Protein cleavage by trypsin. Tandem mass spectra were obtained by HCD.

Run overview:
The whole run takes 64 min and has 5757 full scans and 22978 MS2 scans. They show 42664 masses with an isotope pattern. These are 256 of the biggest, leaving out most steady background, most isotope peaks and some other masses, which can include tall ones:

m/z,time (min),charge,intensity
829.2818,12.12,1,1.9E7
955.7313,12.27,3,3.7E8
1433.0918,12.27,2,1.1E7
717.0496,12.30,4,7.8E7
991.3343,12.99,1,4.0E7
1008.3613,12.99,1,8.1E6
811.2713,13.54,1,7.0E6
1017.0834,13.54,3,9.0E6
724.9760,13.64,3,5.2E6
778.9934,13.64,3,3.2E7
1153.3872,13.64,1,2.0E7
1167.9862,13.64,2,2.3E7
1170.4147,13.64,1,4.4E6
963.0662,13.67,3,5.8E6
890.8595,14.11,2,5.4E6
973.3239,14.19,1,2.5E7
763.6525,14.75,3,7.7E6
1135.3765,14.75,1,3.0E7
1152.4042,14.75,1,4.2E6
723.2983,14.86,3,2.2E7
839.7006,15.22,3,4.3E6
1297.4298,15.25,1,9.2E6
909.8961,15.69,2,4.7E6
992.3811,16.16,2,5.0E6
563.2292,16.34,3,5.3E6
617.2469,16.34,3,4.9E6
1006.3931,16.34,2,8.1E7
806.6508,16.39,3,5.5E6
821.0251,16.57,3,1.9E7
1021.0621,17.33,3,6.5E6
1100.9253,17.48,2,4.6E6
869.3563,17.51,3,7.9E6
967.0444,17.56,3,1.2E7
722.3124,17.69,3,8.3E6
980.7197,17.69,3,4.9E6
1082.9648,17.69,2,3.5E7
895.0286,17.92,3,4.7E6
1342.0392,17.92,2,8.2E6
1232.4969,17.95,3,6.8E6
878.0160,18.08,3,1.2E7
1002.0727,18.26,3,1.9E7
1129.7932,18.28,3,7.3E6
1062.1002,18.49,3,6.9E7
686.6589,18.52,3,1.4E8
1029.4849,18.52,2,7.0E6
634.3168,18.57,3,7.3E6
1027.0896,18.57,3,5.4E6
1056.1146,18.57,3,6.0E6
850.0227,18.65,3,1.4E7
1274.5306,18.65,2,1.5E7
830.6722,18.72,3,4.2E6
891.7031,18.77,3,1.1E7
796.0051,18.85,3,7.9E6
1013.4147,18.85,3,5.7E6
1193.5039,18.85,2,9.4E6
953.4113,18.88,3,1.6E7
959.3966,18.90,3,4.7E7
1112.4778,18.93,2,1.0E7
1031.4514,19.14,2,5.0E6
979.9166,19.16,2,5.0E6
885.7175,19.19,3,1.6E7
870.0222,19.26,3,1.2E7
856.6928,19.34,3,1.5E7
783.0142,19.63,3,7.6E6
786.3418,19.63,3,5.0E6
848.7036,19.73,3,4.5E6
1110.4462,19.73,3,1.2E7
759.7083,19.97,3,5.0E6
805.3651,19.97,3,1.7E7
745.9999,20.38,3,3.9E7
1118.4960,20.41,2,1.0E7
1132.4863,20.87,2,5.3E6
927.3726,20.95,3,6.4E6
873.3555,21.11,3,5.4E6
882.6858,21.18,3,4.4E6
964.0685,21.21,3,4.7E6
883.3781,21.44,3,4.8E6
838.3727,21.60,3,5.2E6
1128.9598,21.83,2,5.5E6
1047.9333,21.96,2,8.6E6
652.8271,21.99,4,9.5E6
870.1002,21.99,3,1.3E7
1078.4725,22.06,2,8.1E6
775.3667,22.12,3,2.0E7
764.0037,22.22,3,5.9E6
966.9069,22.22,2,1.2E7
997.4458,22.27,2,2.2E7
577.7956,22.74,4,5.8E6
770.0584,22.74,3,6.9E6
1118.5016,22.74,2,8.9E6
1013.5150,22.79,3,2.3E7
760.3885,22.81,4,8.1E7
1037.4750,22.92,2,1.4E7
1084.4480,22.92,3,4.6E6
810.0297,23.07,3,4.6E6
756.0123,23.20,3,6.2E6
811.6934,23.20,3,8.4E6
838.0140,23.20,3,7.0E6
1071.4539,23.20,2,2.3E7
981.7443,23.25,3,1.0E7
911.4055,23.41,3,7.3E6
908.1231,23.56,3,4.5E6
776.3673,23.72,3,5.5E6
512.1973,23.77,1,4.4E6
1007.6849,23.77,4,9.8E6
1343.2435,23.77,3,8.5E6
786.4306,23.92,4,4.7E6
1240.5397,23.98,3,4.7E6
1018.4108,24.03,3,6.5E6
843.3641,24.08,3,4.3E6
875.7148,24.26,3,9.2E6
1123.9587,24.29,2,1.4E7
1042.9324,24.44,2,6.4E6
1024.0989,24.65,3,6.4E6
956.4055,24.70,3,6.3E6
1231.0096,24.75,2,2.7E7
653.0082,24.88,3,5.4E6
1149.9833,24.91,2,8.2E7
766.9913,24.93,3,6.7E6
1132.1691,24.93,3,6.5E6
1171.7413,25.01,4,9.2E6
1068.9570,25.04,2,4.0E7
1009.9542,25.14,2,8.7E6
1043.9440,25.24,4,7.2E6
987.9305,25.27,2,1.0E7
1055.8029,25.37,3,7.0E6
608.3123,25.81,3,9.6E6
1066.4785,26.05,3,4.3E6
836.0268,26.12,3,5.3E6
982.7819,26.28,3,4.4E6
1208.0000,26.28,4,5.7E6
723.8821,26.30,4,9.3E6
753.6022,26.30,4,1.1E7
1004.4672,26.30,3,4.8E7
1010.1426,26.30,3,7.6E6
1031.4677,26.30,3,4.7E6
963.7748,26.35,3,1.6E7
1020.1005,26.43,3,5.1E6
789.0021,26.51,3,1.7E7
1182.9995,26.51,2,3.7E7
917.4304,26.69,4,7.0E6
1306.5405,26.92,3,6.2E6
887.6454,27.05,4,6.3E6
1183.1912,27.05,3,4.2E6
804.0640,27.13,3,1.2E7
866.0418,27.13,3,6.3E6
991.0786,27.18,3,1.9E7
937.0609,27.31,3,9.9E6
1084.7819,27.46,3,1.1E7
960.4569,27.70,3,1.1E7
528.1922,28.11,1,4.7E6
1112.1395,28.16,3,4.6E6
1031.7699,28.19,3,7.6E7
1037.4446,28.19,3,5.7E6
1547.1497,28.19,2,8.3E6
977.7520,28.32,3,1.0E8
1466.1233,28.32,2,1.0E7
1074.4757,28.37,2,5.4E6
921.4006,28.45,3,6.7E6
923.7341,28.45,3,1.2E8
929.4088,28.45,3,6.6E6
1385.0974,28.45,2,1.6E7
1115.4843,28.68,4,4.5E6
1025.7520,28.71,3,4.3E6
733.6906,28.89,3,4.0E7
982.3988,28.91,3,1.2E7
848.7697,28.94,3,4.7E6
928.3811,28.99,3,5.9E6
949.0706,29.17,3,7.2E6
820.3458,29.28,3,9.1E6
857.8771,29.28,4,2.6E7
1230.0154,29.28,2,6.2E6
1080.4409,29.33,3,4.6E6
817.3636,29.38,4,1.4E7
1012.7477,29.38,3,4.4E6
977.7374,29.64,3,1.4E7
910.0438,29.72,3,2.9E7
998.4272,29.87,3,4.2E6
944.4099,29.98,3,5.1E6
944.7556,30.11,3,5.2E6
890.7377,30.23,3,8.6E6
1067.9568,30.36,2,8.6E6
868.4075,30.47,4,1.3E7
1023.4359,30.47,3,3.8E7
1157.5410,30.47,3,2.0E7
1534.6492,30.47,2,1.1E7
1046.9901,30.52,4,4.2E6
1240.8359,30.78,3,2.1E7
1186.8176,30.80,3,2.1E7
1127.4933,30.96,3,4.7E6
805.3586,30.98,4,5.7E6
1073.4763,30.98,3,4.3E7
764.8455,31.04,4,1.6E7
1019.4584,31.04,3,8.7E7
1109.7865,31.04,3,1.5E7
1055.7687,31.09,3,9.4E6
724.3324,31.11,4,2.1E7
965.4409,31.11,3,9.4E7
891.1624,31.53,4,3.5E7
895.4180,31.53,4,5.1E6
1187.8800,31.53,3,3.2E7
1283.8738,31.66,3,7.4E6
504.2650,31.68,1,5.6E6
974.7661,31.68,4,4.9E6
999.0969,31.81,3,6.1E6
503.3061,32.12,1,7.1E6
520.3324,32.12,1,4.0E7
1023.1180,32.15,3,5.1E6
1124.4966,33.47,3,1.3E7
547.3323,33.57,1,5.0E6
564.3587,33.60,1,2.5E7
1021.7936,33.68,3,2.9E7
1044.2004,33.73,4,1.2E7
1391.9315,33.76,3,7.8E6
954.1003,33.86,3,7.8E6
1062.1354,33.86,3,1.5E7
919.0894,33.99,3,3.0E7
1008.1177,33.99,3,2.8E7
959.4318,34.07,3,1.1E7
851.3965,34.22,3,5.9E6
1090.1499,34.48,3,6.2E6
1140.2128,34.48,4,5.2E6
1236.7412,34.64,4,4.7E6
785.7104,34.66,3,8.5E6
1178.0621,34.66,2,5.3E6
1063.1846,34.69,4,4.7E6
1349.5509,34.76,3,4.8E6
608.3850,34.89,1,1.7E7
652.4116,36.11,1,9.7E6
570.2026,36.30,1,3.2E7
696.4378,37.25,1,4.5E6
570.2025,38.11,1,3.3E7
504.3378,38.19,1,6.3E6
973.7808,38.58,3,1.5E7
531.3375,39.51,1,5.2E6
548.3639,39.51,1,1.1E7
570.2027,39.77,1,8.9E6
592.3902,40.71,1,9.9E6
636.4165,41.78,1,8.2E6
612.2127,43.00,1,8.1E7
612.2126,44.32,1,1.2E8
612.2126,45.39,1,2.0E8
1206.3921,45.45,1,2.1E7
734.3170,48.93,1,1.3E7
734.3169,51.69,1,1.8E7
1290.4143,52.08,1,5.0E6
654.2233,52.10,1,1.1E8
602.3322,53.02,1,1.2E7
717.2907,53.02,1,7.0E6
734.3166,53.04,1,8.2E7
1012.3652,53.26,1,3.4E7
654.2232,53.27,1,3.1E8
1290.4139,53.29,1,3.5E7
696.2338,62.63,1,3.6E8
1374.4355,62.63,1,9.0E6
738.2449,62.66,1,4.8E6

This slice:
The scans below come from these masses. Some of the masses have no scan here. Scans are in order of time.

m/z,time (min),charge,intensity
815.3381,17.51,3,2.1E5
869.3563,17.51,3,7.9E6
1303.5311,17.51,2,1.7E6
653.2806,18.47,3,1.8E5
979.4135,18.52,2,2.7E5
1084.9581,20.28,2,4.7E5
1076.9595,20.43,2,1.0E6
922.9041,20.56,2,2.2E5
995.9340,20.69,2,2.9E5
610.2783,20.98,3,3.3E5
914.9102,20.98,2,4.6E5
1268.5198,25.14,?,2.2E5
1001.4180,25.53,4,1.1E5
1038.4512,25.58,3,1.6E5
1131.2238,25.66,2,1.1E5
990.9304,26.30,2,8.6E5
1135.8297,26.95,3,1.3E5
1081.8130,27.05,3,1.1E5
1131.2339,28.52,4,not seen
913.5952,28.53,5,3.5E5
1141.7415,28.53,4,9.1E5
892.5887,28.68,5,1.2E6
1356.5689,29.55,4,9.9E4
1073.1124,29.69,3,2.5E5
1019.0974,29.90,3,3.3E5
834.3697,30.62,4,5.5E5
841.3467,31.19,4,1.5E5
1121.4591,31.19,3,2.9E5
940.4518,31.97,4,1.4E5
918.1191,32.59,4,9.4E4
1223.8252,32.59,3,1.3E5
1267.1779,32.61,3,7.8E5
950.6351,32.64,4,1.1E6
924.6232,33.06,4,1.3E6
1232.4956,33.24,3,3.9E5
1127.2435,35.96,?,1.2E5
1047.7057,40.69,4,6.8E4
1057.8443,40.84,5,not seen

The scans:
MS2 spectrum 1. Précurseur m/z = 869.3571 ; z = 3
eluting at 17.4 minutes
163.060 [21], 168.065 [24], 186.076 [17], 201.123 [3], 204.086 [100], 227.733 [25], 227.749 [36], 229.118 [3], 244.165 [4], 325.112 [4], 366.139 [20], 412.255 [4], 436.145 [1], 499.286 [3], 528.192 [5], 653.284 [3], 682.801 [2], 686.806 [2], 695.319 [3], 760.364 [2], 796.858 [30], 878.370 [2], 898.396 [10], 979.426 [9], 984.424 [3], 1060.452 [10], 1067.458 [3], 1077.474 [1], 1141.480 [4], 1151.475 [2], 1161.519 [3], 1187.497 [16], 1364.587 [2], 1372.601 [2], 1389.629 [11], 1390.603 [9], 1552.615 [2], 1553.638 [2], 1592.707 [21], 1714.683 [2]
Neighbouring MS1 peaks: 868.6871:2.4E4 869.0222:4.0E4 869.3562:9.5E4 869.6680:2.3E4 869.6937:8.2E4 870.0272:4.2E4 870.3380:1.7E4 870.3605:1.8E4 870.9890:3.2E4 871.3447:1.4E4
Identified fragments: 244.165 -> y2, 412.255 -> y4, 499.286 -> y5, 760.364 -> y7, 1161.519 -> y11, 229.118 -> b2, 201.123 -> a2, 168.065 -> ox HexNAc-2H2O, 186.076 -> ox HexNAc-H2O, 204.086 -> ox HexNAc, 366.139 -> ox HexHexNAc, 528.192 -> ox Hex2HexNAc, 653.284 -> Y3+++, 695.319 -> Y0++, 796.858 -> Y1++, 898.396 -> Y2++, 979.426 -> Y3++, 1141.480 -> Y5++, 1389.629 -> Y0, 1592.707 -> Y1
ID: VETGEN(+1216.42)C(+57.02)TSPAPK - fairly confident

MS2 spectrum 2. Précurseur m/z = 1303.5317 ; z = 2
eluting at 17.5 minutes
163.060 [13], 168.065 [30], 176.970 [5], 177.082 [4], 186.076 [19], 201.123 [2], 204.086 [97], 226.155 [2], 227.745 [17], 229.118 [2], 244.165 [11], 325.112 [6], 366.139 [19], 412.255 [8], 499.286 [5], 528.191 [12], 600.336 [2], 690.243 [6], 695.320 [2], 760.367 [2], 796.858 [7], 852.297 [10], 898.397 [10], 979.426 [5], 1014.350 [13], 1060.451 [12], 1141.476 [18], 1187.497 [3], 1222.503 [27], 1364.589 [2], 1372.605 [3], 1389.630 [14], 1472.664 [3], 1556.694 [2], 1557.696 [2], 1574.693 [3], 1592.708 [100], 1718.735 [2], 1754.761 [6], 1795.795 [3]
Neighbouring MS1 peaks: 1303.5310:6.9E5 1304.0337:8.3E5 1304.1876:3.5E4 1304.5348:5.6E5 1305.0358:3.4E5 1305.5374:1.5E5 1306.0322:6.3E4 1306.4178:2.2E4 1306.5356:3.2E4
Identified fragments: 244.165 -> y2, 412.255 -> y4, 499.286 -> y5, 600.336 -> y6, 760.367 -> y7, 229.118 -> b2, 226.155 -> y2-H2O, 201.123 -> a2, 168.065 -> ox HexNAc-2H2O, 186.076 -> ox HexNAc-H2O, 204.086 -> ox HexNAc, 366.139 -> ox HexHexNAc, 528.191 -> ox Hex2HexNAc, 695.320 -> Y0++, 796.858 -> Y1++, 898.397 -> Y2++, 979.426 -> Y3++, 1060.451 -> Y4++, 1141.476 -> Y5++, 1389.630 -> Y0, 1592.708 -> Y1, 1795.795 -> Y2
ID: VETGEN(+1216.42)C(+57.02)TSPAPK - fairly confident

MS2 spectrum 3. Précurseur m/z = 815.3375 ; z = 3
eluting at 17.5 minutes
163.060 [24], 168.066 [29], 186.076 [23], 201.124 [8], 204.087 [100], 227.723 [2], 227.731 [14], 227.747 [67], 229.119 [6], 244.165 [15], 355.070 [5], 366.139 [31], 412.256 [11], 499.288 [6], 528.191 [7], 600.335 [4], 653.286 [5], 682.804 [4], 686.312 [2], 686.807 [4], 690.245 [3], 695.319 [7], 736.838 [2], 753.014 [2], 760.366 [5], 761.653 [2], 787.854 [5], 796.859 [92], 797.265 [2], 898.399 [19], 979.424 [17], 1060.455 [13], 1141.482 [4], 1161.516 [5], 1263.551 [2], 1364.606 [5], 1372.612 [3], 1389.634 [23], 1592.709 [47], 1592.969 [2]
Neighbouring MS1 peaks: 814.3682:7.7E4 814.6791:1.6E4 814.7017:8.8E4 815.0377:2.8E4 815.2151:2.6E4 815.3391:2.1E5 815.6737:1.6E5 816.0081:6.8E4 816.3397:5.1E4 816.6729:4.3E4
Identified fragments: 244.165 -> y2, 412.256 -> y4, 499.288 -> y5, 600.335 -> y6, 760.366 -> y7, 1161.516 -> y11, 229.119 -> b2, 201.124 -> a2, 168.066 -> ox HexNAc-2H2O, 186.076 -> ox HexNAc-H2O, 204.087 -> ox HexNAc, 366.139 -> ox HexHexNAc, 528.191 -> ox Hex2HexNAc, 653.286 -> Y3+++, 695.319 -> Y0++, 796.859 -> Y1++, 898.399 -> Y2++, 979.424 -> Y3++, 1141.482 -> Y5++, 1389.634 -> Y0, 1592.709 -> Y1
ID: VETGEN(+1054.37)C(+57.02)TSPAPK - fairly confident

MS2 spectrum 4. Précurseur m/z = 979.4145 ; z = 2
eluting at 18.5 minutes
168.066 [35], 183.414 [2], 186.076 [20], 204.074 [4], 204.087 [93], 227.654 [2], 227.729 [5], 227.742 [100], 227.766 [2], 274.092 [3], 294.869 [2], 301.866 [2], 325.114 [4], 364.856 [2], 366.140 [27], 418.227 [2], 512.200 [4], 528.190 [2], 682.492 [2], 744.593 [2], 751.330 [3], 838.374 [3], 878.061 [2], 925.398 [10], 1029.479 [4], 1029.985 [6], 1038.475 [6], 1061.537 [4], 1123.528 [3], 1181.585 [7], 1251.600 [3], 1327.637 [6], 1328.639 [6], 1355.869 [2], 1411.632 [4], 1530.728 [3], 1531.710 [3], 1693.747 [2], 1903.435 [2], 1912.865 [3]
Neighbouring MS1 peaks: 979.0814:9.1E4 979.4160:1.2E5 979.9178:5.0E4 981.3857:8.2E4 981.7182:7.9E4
Identified fragments: 751.330 -> y7, 838.374 -> y8, 925.398 -> y9, 1038.475 -> y10, 1251.600 -> y13, 1411.632 -> y14
ID: NSGNSSC(+57.02)GGVISSSSSNNSR - fairly confident

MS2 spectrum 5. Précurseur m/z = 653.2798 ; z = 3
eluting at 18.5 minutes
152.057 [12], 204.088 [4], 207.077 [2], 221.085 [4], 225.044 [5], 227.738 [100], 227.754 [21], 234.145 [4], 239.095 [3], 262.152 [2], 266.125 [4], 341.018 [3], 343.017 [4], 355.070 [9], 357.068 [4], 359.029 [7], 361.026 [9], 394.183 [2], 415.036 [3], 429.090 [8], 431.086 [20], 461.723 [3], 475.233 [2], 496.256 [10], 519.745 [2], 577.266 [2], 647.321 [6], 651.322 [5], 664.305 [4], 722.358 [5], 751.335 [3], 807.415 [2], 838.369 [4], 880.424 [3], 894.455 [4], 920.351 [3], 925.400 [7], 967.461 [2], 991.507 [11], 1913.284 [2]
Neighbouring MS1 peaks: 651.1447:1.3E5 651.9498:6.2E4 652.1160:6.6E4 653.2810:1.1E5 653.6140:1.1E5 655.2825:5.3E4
Same neutral mass as scan 4, at another charge and at about the same time. Shared peaks include scan 4's y7, y8 and y9.
Identified fragments: 262.152 -> y2, 577.266 -> y5, 664.305 -> y6, 751.335 -> y7, 838.369 -> y8, 925.400 -> y9, 519.745 -> y10++, 920.351 -> b10
ID: NSGNSSC(+57.02)GGVISSSSSNNSR - fairly confident

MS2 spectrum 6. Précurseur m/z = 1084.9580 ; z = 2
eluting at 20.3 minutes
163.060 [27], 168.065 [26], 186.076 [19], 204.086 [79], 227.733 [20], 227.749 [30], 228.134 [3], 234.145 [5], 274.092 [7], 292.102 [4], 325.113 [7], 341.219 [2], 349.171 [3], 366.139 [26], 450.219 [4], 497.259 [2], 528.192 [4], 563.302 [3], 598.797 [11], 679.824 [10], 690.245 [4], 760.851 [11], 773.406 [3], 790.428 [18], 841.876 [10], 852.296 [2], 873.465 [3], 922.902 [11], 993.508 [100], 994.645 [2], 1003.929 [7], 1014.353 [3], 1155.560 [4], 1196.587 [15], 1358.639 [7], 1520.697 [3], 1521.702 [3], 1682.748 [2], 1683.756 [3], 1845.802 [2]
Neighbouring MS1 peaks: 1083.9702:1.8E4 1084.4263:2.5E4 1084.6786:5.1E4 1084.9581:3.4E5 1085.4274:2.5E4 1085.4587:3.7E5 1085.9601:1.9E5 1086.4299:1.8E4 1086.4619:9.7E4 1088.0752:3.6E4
Identified fragments: 234.145 -> y2, 349.171 -> y3, 450.219 -> y4, 563.302 -> y5, 228.134 -> b2, 341.219 -> b3, 168.065 -> ox HexNAc-2H2O, 186.076 -> ox HexNAc-H2O, 204.086 -> ox HexNAc, 366.139 -> ox HexHexNAc, 497.259 -> Y1++, 528.192 -> ox Hex2HexNAc, 598.797 -> Y2++, 679.824 -> Y3++, 760.851 -> Y4++, 790.428 -> Y0, 841.876 -> Y5++, 993.508 -> Y1, 1196.587 -> Y2, 1358.639 -> Y3, 1520.697 -> Y4, 1682.748 -> Y5, 1521.702 -> Y4 iso1, 1683.756 -> Y5 iso1
ID: LNLTDSK, glycosylated (about 1378 Da of glycan, composition uncertain) - fairly confident

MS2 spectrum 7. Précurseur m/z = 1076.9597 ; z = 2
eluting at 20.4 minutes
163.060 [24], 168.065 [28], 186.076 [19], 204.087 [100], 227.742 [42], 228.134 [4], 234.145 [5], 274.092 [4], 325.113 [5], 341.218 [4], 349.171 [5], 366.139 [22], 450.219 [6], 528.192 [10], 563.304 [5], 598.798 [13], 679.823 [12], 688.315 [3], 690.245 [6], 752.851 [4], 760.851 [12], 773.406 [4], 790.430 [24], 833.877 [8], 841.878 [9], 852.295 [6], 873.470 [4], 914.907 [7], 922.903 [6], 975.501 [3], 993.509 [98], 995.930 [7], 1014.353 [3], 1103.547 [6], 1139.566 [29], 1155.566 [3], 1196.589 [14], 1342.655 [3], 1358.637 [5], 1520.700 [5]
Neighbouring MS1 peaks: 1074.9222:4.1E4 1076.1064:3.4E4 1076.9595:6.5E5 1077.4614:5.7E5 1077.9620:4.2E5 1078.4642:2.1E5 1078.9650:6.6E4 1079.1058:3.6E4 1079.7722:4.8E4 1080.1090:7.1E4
Identified fragments: 234.145 -> y2, 349.171 -> y3, 450.219 -> y4, 563.304 -> y5, 228.134 -> b2, 341.218 -> b3, 168.065 -> ox HexNAc-2H2O, 186.076 -> ox HexNAc-H2O, 204.087 -> ox HexNAc, 366.139 -> ox HexHexNAc, 528.192 -> ox Hex2HexNAc, 598.798 -> Y2++, 679.823 -> Y3++, 760.851 -> Y4++, 790.430 -> Y0, 841.878 -> Y5++, 993.509 -> Y1, 1139.566 -> Y1+Fuc, 1196.589 -> Y2, 1342.655 -> Y2+Fuc, 1358.637 -> Y3, 1520.700 -> Y4
ID: LNLTDSK, glycosylated (about 1362 Da of glycan, composition uncertain) - fairly confident

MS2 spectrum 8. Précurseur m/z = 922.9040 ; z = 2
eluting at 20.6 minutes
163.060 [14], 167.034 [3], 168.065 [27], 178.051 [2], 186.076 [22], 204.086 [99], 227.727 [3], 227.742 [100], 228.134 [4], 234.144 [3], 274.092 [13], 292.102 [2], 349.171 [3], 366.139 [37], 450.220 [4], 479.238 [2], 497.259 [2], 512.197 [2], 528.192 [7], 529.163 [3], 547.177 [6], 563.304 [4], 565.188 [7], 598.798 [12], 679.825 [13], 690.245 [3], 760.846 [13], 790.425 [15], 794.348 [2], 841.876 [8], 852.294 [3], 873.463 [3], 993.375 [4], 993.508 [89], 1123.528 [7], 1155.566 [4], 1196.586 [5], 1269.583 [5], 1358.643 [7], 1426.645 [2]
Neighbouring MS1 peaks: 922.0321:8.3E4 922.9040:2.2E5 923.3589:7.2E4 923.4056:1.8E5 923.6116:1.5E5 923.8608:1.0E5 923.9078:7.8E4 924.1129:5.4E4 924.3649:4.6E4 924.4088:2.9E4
Identified fragments: 234.144 -> y2, 349.171 -> y3, 450.220 -> y4, 563.304 -> y5, 228.134 -> b2, 168.065 -> ox HexNAc-2H2O, 186.076 -> ox HexNAc-H2O, 204.086 -> ox HexNAc, 366.139 -> ox HexHexNAc, 497.259 -> Y1++, 528.192 -> ox Hex2HexNAc, 598.798 -> Y2++, 679.825 -> Y3++, 760.846 -> Y4++, 790.425 -> Y0, 841.876 -> Y5++, 993.508 -> Y1, 1196.586 -> Y2, 1358.643 -> Y3
ID: LNLTDSK carrying about 1054 Da of N-glycan of unsettled composition - fairly confident

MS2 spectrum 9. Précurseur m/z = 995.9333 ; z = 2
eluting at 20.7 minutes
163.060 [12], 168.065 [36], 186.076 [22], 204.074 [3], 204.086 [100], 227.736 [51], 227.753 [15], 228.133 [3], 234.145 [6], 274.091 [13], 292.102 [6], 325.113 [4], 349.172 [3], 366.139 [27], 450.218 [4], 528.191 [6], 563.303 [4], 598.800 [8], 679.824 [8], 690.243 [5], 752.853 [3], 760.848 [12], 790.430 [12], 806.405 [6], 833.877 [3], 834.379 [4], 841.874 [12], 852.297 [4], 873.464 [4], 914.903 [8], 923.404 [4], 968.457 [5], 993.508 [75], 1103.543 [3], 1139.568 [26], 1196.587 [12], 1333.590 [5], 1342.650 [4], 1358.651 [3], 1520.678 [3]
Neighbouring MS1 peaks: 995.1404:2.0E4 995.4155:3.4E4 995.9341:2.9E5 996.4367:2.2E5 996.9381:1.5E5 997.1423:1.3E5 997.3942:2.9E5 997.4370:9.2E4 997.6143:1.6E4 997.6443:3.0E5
Identified fragments: 234.145 -> y2, 349.172 -> y3, 450.218 -> y4, 563.303 -> y5, 228.133 -> b2, 168.065 -> ox HexNAc-2H2O, 186.076 -> ox HexNAc-H2O, 204.086 -> ox HexNAc, 366.139 -> ox HexHexNAc, 528.191 -> ox Hex2HexNAc, 598.800 -> Y2++, 679.824 -> Y3++, 760.848 -> Y4++, 790.430 -> Y0, 841.874 -> Y5++, 993.508 -> Y1, 1139.568 -> Y1+Fuc, 1196.587 -> Y2, 1342.650 -> Y2+Fuc, 1358.651 -> Y3
ID: LNLTDSK plus an N-glycan near 1200 Da; its composition is open - fairly confident

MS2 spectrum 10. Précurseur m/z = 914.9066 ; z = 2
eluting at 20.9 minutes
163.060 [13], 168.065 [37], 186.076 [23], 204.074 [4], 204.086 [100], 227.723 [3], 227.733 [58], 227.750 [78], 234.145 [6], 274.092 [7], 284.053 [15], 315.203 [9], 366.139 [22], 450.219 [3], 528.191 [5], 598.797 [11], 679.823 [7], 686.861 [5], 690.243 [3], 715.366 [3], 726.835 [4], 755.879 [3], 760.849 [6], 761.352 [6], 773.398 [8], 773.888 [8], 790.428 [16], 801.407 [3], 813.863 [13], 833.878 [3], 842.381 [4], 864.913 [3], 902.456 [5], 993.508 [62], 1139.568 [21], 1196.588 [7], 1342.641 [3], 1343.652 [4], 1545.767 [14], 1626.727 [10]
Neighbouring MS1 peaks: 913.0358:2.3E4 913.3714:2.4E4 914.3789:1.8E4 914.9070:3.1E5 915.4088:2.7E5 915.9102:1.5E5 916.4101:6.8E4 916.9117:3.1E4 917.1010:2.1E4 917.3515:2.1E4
Identified fragments: 234.145 -> y2, 450.219 -> y4, 168.065 -> ox HexNAc-2H2O, 186.076 -> ox HexNAc-H2O, 204.086 -> ox HexNAc, 366.139 -> ox HexHexNAc, 528.191 -> ox Hex2HexNAc, 598.797 -> Y2++, 679.823 -> Y3++, 760.849 -> Y4++, 790.428 -> Y0, 993.508 -> Y1, 1139.568 -> Y1+Fuc, 1196.588 -> Y2, 1342.641 -> Y2+Fuc, 761.352 -> Y4++ iso1, 1343.652 -> Y2+Fuc iso1
ID: LN(+1038.38)LTDSK - fairly confident

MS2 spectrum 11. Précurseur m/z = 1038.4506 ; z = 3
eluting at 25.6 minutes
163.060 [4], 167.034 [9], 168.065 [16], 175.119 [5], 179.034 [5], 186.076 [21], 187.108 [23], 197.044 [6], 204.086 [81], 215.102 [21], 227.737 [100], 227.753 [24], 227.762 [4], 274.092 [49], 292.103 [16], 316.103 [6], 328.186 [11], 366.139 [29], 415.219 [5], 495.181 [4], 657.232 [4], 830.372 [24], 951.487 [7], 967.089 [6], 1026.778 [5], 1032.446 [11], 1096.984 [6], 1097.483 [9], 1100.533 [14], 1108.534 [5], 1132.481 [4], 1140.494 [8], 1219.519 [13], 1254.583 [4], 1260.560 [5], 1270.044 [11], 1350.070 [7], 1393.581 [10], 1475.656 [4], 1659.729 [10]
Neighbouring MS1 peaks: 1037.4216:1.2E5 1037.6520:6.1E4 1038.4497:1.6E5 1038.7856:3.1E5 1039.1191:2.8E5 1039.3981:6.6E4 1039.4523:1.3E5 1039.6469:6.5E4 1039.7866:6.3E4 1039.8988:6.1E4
Identified fragments: 175.119 -> y1, 1100.533 -> y10, 1260.560 -> y11, 1475.656 -> y14, 1659.729 -> y16, 830.372 -> y16++, 1096.984 -> y22++, 1140.494 -> y23++, 1219.519 -> y25++, 1270.044 -> y26++, 1350.070 -> y27++, 1393.581 -> y28++, 967.089 -> y29+++, 215.102 -> b2, 328.186 -> b3, 415.219 -> b4, 187.108 -> a2, 1032.446 -> prec-H2O+++, 1097.483 -> y22++ iso1
ID: DVLSC(+57.02)TGTSSSASSNPSGGTC(+57.02)PSSHSSLTER - fairly confident

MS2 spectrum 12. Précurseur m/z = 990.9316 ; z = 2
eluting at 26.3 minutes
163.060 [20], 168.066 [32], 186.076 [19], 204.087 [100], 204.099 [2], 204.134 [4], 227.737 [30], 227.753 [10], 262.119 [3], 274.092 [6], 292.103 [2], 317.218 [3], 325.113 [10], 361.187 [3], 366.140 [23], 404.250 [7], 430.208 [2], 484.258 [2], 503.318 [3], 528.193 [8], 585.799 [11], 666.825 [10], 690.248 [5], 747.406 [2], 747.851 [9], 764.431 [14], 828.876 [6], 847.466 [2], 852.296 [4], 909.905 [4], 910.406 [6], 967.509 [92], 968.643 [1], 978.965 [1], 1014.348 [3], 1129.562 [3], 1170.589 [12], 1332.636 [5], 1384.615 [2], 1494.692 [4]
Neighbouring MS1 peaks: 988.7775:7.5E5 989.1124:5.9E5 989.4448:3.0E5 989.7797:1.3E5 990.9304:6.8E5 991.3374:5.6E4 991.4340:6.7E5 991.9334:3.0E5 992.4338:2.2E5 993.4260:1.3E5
Identified fragments: 204.134 -> y2, 317.218 -> y3, 404.250 -> y4, 503.318 -> y5, 262.119 -> b2, 361.187 -> b3, 430.208 -> b4-H2O, 168.066 -> ox HexNAc-2H2O, 186.076 -> ox HexNAc-H2O, 204.087 -> ox HexNAc, 366.140 -> ox HexHexNAc, 484.258 -> Y1++, 528.193 -> ox Hex2HexNAc, 585.799 -> Y2++, 666.825 -> Y3++, 747.851 -> Y4++, 764.431 -> Y0, 828.876 -> Y5++, 967.509 -> Y1, 1170.589 -> Y2, 1332.636 -> Y3, 1494.692 -> Y4
ID: FNVSLGK plus an N-glycan near 1216 Da; its composition is open - fairly confident

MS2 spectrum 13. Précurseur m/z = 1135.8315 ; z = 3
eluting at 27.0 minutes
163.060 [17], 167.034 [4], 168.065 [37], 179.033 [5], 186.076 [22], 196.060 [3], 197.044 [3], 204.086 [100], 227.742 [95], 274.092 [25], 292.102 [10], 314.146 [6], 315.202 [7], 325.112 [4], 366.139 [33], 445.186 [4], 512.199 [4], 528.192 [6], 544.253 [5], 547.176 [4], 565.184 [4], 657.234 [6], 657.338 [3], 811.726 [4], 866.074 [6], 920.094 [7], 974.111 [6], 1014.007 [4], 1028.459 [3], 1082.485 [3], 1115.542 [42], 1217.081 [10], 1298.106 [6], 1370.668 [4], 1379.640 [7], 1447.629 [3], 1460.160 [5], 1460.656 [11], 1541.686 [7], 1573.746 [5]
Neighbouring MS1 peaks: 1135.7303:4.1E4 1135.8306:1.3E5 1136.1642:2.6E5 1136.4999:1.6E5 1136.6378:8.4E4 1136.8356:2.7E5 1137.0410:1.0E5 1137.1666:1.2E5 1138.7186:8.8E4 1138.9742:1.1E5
Identified fragments: 315.202 -> y3, 1370.668 -> y12, 314.146 -> b3, 445.186 -> b4, 544.253 -> b5, 657.338 -> b6, 168.065 -> ox HexNAc-2H2O, 186.076 -> ox HexNAc-H2O, 204.086 -> ox HexNAc, 366.139 -> ox HexHexNAc, 528.192 -> ox Hex2HexNAc, 811.726 -> Y2+++, 1014.007 -> Y0++, 1115.542 -> Y1++, 1217.081 -> Y2++, 1298.106 -> Y3++, 1460.160 -> Y5++, 1460.656 -> Y5++ iso1
ID: ANQMVIPHNTTFQTEPAK with an N-glycan of about 1378 Da, composition not settled - fairly confident

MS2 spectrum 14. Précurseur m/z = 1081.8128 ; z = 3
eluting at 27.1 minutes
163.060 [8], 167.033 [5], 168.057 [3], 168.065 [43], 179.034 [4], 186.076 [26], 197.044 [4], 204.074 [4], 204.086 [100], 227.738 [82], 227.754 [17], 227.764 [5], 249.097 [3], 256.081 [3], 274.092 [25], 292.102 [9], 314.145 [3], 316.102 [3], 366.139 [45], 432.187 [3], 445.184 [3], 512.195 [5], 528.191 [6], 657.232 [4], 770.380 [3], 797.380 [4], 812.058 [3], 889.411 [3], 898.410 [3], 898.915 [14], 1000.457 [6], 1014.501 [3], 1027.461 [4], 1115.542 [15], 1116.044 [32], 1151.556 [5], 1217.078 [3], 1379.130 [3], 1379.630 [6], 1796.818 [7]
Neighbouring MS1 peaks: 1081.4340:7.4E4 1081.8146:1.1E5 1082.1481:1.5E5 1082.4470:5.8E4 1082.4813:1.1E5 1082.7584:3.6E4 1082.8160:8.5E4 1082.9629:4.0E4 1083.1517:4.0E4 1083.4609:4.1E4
Identified fragments: nothing assigned
ID: unassigned

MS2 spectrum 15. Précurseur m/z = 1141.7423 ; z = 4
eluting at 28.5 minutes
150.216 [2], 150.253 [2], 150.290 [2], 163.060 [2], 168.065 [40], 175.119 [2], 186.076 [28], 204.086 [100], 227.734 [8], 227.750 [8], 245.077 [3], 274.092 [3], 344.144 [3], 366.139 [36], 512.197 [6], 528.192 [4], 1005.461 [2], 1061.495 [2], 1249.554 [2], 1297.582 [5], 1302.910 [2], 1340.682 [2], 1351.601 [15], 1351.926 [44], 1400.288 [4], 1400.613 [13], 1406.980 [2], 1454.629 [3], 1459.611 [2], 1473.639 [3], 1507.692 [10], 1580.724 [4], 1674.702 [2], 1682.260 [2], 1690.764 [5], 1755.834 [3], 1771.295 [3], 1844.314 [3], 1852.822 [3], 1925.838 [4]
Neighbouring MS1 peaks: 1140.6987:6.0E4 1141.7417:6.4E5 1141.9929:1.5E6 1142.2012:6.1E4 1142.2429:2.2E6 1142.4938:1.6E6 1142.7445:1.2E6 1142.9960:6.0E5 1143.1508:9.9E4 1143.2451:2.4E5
Identified fragments: 175.119 -> y1, 245.077 -> b2, 344.144 -> b3, 1459.611 -> b12, 1674.702 -> b14, 168.065 -> ox HexNAc-2H2O, 186.076 -> ox HexNAc-H2O, 204.086 -> ox HexNAc, 366.139 -> ox HexHexNAc, 512.197 -> ox HexHexNAcFuc, 528.192 -> ox Hex2HexNAc, 1005.461 -> Y1+++, 1507.692 -> Y1++, 1580.724 -> Y1+Fuc++, 1682.260 -> Y2+Fuc++, 1771.295 -> Y4++
ID: EDVVFTC(+57.02)QVEHDSQPAITENHTVR plus an N-glycan near 1753 Da; its composition is open - fairly confident

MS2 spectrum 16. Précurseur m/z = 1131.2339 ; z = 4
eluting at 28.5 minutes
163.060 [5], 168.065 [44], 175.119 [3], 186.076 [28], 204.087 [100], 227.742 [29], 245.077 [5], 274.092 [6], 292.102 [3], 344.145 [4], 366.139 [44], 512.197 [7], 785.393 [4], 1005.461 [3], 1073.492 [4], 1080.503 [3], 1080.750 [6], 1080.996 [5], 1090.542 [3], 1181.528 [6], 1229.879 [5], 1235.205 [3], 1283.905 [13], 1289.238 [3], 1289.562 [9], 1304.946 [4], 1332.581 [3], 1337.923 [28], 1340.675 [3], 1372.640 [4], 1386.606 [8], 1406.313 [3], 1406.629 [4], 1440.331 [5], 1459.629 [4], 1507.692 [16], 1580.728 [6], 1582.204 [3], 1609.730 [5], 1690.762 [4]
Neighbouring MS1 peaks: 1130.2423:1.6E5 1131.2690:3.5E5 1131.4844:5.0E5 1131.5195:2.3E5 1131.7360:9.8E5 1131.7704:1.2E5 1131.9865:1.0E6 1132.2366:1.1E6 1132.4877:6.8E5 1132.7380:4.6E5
Identified fragments: nothing assigned
ID: unknown

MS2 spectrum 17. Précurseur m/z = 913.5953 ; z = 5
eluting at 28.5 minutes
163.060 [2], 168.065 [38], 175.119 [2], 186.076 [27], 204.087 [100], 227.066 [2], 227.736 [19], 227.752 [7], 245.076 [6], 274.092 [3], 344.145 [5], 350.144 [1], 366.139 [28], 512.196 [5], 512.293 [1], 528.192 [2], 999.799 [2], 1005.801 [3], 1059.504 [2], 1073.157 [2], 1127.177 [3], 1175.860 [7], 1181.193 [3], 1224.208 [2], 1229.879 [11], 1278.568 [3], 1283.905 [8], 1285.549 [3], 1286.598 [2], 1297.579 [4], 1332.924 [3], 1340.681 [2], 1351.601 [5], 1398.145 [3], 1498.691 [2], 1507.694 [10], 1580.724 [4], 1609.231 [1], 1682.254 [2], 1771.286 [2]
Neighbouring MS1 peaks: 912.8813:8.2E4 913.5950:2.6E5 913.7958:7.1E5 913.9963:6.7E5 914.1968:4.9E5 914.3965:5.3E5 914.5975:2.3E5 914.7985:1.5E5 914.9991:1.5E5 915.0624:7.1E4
Identified fragments: nothing assigned
ID: no reliable match

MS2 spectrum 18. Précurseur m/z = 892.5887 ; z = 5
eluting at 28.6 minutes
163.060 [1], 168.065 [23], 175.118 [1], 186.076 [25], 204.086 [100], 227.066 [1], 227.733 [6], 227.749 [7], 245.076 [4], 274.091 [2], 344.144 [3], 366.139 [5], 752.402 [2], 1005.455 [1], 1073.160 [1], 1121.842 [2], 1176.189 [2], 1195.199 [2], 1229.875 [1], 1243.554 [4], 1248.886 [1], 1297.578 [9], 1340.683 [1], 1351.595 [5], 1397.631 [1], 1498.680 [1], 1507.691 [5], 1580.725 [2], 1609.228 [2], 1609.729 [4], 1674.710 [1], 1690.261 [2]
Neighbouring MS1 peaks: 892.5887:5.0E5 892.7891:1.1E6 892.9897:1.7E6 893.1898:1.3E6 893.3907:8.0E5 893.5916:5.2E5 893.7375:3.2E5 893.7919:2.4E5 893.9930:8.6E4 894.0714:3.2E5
Identified fragments: nothing assigned
ID: unassigned

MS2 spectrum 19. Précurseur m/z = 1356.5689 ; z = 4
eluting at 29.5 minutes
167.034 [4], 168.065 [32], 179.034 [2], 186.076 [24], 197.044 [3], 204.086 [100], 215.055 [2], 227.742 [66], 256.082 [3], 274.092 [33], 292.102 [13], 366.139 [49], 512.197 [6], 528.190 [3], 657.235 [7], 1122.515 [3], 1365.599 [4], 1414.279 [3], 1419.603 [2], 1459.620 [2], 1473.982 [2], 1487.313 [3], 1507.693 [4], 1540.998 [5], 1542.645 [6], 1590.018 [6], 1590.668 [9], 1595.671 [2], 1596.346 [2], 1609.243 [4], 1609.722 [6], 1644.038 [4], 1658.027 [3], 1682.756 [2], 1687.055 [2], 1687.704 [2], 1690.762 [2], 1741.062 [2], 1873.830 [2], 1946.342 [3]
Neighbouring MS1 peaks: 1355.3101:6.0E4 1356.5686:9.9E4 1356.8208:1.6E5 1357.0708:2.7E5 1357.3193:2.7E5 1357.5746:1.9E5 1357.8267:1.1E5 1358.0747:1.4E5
Identified fragments: nothing assigned
ID: unidentified

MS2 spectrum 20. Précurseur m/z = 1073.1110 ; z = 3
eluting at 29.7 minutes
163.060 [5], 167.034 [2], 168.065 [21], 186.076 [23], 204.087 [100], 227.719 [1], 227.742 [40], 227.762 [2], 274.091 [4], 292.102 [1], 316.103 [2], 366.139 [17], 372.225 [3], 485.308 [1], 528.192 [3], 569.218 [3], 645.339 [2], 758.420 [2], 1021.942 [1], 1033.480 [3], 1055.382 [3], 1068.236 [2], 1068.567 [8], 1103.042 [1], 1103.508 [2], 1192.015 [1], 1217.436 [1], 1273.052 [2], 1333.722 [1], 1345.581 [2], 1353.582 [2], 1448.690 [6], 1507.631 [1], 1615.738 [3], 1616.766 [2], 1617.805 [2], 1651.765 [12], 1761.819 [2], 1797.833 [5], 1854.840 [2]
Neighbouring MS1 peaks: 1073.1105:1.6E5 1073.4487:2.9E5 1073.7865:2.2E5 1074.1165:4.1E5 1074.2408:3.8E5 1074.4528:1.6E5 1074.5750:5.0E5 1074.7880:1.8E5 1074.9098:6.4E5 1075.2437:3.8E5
Identified fragments: 372.225 -> y4, 485.308 -> y5, 645.339 -> y6, 758.420 -> y7, 1033.480 -> y9, 168.065 -> ox HexNAc-2H2O, 186.076 -> ox HexNAc-H2O, 204.087 -> ox HexNAc, 366.139 -> ox HexHexNAc, 528.192 -> ox Hex2HexNAc, 1448.690 -> Y0, 1651.765 -> Y1, 1797.833 -> Y1+Fuc, 1854.840 -> Y2
ID: NSTLC(+57.02)DLC(+57.02)IGPAK plus an N-glycan near 1769 Da; its composition is open - fairly confident

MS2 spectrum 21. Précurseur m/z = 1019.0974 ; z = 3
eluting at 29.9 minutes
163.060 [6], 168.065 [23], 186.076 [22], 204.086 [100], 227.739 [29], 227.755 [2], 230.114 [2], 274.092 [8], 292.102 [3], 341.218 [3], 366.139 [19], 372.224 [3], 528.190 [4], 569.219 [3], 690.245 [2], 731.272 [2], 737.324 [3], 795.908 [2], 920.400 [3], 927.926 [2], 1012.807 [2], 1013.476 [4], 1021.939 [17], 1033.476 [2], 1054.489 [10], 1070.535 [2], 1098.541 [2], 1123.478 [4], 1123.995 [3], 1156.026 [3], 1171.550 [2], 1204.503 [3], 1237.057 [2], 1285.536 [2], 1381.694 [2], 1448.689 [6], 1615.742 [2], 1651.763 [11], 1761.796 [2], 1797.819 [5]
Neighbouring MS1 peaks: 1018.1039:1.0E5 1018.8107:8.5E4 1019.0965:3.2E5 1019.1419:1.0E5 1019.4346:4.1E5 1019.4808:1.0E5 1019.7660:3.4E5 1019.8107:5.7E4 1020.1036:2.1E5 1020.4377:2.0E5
Identified fragments: nothing assigned
ID: unknown

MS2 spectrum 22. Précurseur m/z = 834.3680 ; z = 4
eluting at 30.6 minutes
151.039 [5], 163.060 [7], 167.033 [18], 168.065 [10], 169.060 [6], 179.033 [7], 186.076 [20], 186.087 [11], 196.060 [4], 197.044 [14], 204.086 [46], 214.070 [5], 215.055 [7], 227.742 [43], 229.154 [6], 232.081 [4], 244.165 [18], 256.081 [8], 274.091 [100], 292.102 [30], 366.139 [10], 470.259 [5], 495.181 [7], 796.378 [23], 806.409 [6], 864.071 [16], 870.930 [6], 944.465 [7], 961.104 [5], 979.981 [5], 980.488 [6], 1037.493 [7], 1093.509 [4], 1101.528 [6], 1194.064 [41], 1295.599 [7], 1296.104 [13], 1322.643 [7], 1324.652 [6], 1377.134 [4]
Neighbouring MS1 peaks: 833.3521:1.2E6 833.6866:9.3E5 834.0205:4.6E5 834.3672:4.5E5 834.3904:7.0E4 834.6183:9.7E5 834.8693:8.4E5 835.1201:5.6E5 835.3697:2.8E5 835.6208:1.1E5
Identified fragments: nothing assigned
ID: unknown

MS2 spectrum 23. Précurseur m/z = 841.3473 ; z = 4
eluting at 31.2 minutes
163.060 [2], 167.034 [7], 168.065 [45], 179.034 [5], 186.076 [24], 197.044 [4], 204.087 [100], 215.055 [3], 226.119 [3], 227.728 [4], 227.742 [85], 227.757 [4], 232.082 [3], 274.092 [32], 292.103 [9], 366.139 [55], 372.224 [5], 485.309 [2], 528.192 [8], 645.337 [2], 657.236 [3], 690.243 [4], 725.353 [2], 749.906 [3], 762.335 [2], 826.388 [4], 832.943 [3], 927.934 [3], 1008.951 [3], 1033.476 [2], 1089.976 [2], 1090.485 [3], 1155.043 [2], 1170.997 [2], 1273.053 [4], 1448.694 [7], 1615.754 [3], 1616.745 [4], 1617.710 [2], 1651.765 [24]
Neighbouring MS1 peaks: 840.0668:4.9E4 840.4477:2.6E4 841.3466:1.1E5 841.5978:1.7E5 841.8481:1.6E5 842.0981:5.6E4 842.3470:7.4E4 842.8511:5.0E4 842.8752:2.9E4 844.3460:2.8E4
Identified fragments: 372.224 -> y4, 485.309 -> y5, 645.337 -> y6, 1033.476 -> y9, 168.065 -> ox HexNAc-2H2O, 186.076 -> ox HexNAc-H2O, 204.087 -> ox HexNAc, 274.092 -> ox NeuAc-H2O, 292.103 -> ox NeuAc, 366.139 -> ox HexHexNAc, 528.192 -> ox Hex2HexNAc, 657.236 -> ox HexHexNAcNeuAc, 826.388 -> Y1++, 927.934 -> Y2++, 1008.951 -> Y3++, 1089.976 -> Y4++, 1170.997 -> Y5++, 1448.694 -> Y0, 1651.765 -> Y1, 226.119 -> internal-GPA, 1090.485 -> Y4++ iso1
ID: N(+1913.68)STLC(+57.02)DLC(+57.02)IGPAK - fairly confident

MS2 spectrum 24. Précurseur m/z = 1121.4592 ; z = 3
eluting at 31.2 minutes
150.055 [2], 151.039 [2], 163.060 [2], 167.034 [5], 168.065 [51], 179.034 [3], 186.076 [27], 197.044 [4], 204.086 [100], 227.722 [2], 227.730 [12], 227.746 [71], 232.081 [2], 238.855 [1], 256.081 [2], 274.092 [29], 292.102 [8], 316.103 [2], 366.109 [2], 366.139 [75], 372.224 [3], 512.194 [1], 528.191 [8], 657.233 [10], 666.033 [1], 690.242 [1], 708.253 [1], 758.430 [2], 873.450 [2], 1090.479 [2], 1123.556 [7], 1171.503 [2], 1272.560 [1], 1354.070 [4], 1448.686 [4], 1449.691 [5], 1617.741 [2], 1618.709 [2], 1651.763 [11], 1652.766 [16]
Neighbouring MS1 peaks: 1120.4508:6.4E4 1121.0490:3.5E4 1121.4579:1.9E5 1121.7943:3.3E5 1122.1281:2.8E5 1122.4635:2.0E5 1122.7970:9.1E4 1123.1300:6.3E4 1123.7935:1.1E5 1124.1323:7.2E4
Identified fragments: 372.224 -> y4, 758.430 -> y7, 873.450 -> y8, 168.065 -> ox HexNAc-2H2O, 186.076 -> ox HexNAc-H2O, 204.086 -> ox HexNAc, 274.092 -> ox NeuAc-H2O, 292.102 -> ox NeuAc, 366.139 -> ox HexHexNAc, 528.191 -> ox Hex2HexNAc, 657.233 -> ox HexHexNAcNeuAc, 1448.686 -> Y0, 1651.763 -> Y1, 1449.691 -> Y0 iso1, 1652.766 -> Y1 iso1
ID: NSTLC(+57.02)DLC(+57.02)IGPAK, glycosylated (about 1914 Da of glycan, composition uncertain) - fairly confident

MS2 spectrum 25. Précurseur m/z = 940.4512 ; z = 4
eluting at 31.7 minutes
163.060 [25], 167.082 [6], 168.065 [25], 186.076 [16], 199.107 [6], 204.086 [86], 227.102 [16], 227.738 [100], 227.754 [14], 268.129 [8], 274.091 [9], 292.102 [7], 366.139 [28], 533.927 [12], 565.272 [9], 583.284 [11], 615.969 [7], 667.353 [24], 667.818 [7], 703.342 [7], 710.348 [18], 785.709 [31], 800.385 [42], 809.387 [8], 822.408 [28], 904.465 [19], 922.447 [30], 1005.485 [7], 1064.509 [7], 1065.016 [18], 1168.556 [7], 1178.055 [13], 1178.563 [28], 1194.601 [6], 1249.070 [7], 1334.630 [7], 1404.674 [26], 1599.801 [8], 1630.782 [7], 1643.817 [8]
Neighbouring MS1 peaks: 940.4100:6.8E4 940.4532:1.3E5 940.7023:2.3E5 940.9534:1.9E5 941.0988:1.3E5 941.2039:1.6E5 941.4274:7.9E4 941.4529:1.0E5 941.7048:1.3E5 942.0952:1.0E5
Identified fragments: 667.353 -> y6, 1334.630 -> y13, 667.818 -> y13++, 703.342 -> y14++, 800.385 -> y16++, 533.927 -> y16+++, 922.447 -> y18++, 1065.016 -> y21++, 710.348 -> y21+++, 1178.055 -> y23++, 785.709 -> y23+++, 809.387 -> y24+++, 583.284 -> b7, 1064.509 -> b12, 1404.674 -> b16, 1630.782 -> b18, 565.272 -> b7-H2O, 1178.563 -> y23++ iso1
ID: AGQGTPAPPEASPTAAPEPSTPFPPAPASGMSHPPPSNR - fairly confident

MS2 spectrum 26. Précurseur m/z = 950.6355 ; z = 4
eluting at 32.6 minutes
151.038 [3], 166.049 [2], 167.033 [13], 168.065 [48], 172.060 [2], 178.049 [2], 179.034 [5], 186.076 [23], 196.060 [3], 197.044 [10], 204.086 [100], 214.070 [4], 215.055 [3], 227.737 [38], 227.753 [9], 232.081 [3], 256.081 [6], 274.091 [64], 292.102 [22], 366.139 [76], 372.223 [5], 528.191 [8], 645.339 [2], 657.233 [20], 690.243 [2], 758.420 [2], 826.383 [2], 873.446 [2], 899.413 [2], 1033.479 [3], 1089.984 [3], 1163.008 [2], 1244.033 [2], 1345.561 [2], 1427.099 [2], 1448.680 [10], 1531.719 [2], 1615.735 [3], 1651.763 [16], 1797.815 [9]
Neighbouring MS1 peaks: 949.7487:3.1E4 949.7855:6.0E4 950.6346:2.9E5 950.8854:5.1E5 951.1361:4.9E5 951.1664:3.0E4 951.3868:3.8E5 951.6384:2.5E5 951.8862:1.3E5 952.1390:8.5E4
Identified fragments: 372.223 -> y4, 645.339 -> y6, 758.420 -> y7, 873.446 -> y8, 1033.479 -> y9, 168.065 -> ox HexNAc-2H2O, 186.076 -> ox HexNAc-H2O, 204.086 -> ox HexNAc, 274.091 -> ox NeuAc-H2O, 292.102 -> ox NeuAc, 366.139 -> ox HexHexNAc, 528.191 -> ox Hex2HexNAc, 657.233 -> ox HexHexNAcNeuAc, 826.383 -> Y1++, 899.413 -> Y1+Fuc++, 1089.984 -> Y4++, 1448.680 -> Y0, 1651.763 -> Y1, 1797.815 -> Y1+Fuc
ID: N(+2350.83)STLC(+57.02)DLC(+57.02)IGPAK - fairly confident

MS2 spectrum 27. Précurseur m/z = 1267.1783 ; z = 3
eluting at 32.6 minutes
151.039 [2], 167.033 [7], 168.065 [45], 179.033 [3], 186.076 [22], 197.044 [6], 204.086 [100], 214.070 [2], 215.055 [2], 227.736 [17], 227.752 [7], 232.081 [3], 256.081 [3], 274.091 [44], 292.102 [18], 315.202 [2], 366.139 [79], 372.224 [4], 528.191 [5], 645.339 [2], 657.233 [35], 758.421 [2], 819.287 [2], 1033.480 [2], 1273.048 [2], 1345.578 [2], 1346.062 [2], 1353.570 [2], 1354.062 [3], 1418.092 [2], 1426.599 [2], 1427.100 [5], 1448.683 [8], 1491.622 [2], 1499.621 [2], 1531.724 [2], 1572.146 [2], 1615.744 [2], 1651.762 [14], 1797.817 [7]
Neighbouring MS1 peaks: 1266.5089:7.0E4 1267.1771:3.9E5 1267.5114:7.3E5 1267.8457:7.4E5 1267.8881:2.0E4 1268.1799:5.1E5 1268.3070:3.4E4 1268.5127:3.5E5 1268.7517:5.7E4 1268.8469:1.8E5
Identified fragments: 315.202 -> y3, 372.224 -> y4, 645.339 -> y6, 758.421 -> y7, 1033.480 -> y9, 168.065 -> ox HexNAc-2H2O, 186.076 -> ox HexNAc-H2O, 204.086 -> ox HexNAc, 274.091 -> ox NeuAc-H2O, 292.102 -> ox NeuAc, 366.139 -> ox HexHexNAc, 528.191 -> ox Hex2HexNAc, 657.233 -> ox HexHexNAcNeuAc, 1448.683 -> Y0, 1651.762 -> Y1, 1797.817 -> Y1+Fuc
ID: N(+2350.83)STLC(+57.02)DLC(+57.02)IGPAK - fairly confident

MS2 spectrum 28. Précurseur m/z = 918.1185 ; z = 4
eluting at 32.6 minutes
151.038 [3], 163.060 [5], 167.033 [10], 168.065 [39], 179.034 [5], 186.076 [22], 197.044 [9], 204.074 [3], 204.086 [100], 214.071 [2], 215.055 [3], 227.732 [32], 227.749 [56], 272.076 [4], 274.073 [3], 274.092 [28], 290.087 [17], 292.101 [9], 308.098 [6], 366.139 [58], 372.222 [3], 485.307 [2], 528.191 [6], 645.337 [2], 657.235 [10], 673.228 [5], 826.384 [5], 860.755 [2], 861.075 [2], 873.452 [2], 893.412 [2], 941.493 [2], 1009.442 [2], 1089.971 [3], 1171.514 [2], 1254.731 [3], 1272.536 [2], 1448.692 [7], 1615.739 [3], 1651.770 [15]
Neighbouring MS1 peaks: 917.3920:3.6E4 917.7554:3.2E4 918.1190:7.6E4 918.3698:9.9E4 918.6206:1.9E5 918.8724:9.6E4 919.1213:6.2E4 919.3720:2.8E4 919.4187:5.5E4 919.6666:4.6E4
Identified fragments: 372.222 -> y4, 485.307 -> y5, 645.337 -> y6, 873.452 -> y8, 168.065 -> ox HexNAc-2H2O, 186.076 -> ox HexNAc-H2O, 204.086 -> ox HexNAc, 274.092 -> ox NeuAc-H2O, 290.087 -> ox NeuGc-H2O, 292.101 -> ox NeuAc, 308.098 -> ox NeuGc, 366.139 -> ox HexHexNAc, 528.191 -> ox Hex2HexNAc, 657.235 -> ox HexHexNAcNeuAc, 826.384 -> Y1++, 1089.971 -> Y4++, 1448.692 -> Y0, 1651.770 -> Y1
ID: N(+2220.77)STLC(+57.02)DLC(+57.02)IGPAK - fairly confident

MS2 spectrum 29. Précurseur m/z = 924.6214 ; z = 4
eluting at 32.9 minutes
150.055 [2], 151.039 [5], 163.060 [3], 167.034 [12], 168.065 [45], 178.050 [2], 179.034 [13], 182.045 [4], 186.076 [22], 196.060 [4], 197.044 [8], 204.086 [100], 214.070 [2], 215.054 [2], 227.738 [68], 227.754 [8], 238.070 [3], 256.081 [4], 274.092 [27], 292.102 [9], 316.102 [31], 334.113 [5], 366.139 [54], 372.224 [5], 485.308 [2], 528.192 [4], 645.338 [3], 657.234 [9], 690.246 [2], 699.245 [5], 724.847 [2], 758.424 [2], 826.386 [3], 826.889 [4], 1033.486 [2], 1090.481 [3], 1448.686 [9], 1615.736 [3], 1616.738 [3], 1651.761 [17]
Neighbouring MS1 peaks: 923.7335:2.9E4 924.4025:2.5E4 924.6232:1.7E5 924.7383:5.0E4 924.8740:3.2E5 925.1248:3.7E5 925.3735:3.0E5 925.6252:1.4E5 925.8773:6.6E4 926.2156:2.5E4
Identified fragments: 372.224 -> y4, 485.308 -> y5, 645.338 -> y6, 758.424 -> y7, 1033.486 -> y9, 168.065 -> ox HexNAc-2H2O, 186.076 -> ox HexNAc-H2O, 204.086 -> ox HexNAc, 274.092 -> ox NeuAc-H2O, 292.102 -> ox NeuAc, 366.139 -> ox HexHexNAc, 528.192 -> ox Hex2HexNAc, 657.234 -> ox HexHexNAcNeuAc, 724.847 -> Y0++, 826.386 -> Y1++, 1448.686 -> Y0, 1651.761 -> Y1, 826.889 -> Y1++ iso1
ID: N(+2245.80)STLC(+57.02)DLC(+57.02)IGPAK with an M+1 precursor - fairly confident

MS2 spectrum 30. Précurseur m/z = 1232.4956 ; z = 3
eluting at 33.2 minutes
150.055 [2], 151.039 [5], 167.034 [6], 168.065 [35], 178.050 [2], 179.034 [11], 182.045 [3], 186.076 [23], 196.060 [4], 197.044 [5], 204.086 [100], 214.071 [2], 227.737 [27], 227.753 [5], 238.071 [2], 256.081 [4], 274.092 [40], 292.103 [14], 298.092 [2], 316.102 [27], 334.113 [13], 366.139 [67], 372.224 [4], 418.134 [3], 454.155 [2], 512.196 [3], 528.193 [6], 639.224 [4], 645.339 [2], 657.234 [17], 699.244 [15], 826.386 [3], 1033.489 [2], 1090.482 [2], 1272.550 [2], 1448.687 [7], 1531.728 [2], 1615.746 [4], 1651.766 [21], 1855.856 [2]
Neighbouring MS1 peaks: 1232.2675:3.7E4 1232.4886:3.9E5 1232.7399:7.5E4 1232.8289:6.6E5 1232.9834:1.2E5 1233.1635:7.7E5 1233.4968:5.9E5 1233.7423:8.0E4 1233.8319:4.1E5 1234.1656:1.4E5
Identified fragments: 372.224 -> y4, 645.339 -> y6, 1033.489 -> y9, 168.065 -> ox HexNAc-2H2O, 186.076 -> ox HexNAc-H2O, 204.086 -> ox HexNAc, 274.092 -> ox NeuAc-H2O, 292.103 -> ox NeuAc, 366.139 -> ox HexHexNAc, 512.196 -> ox HexHexNAcFuc, 528.193 -> ox Hex2HexNAc, 657.234 -> ox HexHexNAcNeuAc, 826.386 -> Y1++, 1448.687 -> Y0, 1651.766 -> Y1
ID: NSTLC(+57.02)DLC(+57.02)IGPAK carrying about 2247 Da of N-glycan of unsettled composition - fairly confident

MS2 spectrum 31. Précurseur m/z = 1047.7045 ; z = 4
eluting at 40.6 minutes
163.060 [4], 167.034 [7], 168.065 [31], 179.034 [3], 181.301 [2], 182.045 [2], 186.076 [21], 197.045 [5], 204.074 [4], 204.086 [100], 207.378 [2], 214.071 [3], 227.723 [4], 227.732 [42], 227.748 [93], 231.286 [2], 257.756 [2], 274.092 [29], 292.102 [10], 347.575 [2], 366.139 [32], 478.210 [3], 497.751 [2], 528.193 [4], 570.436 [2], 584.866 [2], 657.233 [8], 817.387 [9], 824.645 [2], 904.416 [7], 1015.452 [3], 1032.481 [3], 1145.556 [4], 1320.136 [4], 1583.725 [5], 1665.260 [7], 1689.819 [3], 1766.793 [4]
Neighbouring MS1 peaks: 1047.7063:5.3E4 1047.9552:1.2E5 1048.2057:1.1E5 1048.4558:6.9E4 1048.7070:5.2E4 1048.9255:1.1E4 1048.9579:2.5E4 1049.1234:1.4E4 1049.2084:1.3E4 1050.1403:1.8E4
Identified fragments: 478.210 -> y4, 817.387 -> y7, 904.416 -> y8, 1032.481 -> y9, 1145.556 -> y10, 1689.819 -> y16, 1015.452 -> y9-NH3, 168.065 -> ox HexNAc-2H2O, 186.076 -> ox HexNAc-H2O, 204.086 -> ox HexNAc, 274.092 -> ox NeuAc-H2O, 292.102 -> ox NeuAc, 366.139 -> ox HexHexNAc, 528.193 -> ox Hex2HexNAc, 657.233 -> ox HexHexNAcNeuAc, 1320.136 -> Y1++, 1583.725 -> Y4++
ID: SLGEVN(+1751.62)FTATAEALQSPELC(+57.02)GNK - fairly confident

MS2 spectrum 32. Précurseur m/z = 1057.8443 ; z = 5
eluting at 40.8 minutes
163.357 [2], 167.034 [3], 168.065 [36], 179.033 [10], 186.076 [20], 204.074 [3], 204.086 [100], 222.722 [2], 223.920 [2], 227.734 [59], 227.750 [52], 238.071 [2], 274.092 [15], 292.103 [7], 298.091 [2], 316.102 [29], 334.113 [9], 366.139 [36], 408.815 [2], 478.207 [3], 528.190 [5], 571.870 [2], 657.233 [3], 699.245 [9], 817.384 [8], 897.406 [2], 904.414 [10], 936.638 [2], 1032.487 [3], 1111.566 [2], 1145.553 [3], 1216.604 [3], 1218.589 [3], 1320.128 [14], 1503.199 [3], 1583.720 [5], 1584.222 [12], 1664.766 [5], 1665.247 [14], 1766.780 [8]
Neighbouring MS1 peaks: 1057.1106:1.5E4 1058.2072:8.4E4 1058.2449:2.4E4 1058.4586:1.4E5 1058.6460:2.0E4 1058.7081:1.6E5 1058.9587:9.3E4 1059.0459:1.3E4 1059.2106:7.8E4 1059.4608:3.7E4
Identified fragments: 478.207 -> y4, 817.384 -> y7, 904.414 -> y8, 1032.487 -> y9, 1145.553 -> y10, 1216.604 -> y11, 168.065 -> ox HexNAc-2H2O, 186.076 -> ox HexNAc-H2O, 204.086 -> ox HexNAc, 274.092 -> ox NeuAc-H2O, 292.103 -> ox NeuAc, 366.139 -> ox HexHexNAc, 528.190 -> ox Hex2HexNAc, 657.233 -> ox HexHexNAcNeuAc, 1218.589 -> Y0++, 1320.128 -> Y1++, 1583.720 -> Y4++, 1664.766 -> Y5++, 1584.222 -> Y4++ iso1
ID: SLGEVN(+2847.02)FTATAEALQSPELC(+57.02)GNK with an M+2 precursor - fairly confident

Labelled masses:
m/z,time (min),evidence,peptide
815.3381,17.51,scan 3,VETGEN(+1054.37)C(+57.02)TSPAPK
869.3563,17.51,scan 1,VETGEN(+1216.42)C(+57.02)TSPAPK
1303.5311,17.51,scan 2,VETGEN(+1216.42)C(+57.02)TSPAPK
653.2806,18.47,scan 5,NSGNSSC(+57.02)GGVISSSSSNNSR
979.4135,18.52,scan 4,NSGNSSC(+57.02)GGVISSSSSNNSR
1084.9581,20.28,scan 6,"LNLTDSK with an N-glycan of about 1378 Da, composition not settled"
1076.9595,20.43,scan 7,LNLTDSK carrying about 1362 Da of N-glycan of unsettled composition
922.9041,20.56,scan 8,LNLTDSK carrying about 1054 Da of N-glycan of unsettled composition
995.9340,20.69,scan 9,LNLTDSK plus an N-glycan near 1200 Da; its composition is open
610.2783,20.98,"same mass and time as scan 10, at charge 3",LN(+1038.38)LTDSK
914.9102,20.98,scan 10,LN(+1038.38)LTDSK
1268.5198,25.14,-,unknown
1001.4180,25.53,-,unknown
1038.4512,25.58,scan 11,DVLSC(+57.02)TGTSSSASSNPSGGTC(+57.02)PSSHSSLTER
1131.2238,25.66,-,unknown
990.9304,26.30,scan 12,"FNVSLGK with an N-glycan of about 1216 Da, composition not settled"
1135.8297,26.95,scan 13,"ANQMVIPHNTTFQTEPAK with an N-glycan of about 1378 Da, composition not settled"
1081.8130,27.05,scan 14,unknown
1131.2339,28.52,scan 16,unknown
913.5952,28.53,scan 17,unknown
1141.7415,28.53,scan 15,EDVVFTC(+57.02)QVEHDSQPAITENHTVR plus an N-glycan near 1753 Da; its composition is open
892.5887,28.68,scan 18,unknown
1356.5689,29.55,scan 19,unknown
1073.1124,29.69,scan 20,NSTLC(+57.02)DLC(+57.02)IGPAK plus an N-glycan near 1769 Da; its composition is open
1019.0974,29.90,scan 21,unknown
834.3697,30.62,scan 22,unknown
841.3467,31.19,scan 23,N(+1913.68)STLC(+57.02)DLC(+57.02)IGPAK
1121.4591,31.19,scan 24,"NSTLC(+57.02)DLC(+57.02)IGPAK with an N-glycan of about 1914 Da, composition not settled"
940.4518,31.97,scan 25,AGQGTPAPPEASPTAAPEPSTPFPPAPASGMSHPPPSNR
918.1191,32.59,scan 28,N(+2220.77)STLC(+57.02)DLC(+57.02)IGPAK
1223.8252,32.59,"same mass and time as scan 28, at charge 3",N(+2220.77)STLC(+57.02)DLC(+57.02)IGPAK
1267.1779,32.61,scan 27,N(+2350.83)STLC(+57.02)DLC(+57.02)IGPAK
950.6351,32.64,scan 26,N(+2350.83)STLC(+57.02)DLC(+57.02)IGPAK
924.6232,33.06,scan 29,N(+2245.80)STLC(+57.02)DLC(+57.02)IGPAK with an M+1 precursor
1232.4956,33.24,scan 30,"NSTLC(+57.02)DLC(+57.02)IGPAK with an N-glycan of about 2247 Da, composition not settled"
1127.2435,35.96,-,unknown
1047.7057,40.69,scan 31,SLGEVN(+1751.62)FTATAEALQSPELC(+57.02)GNK
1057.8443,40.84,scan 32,SLGEVN(+2847.02)FTATAEALQSPELC(+57.02)GNK with an M+2 precursor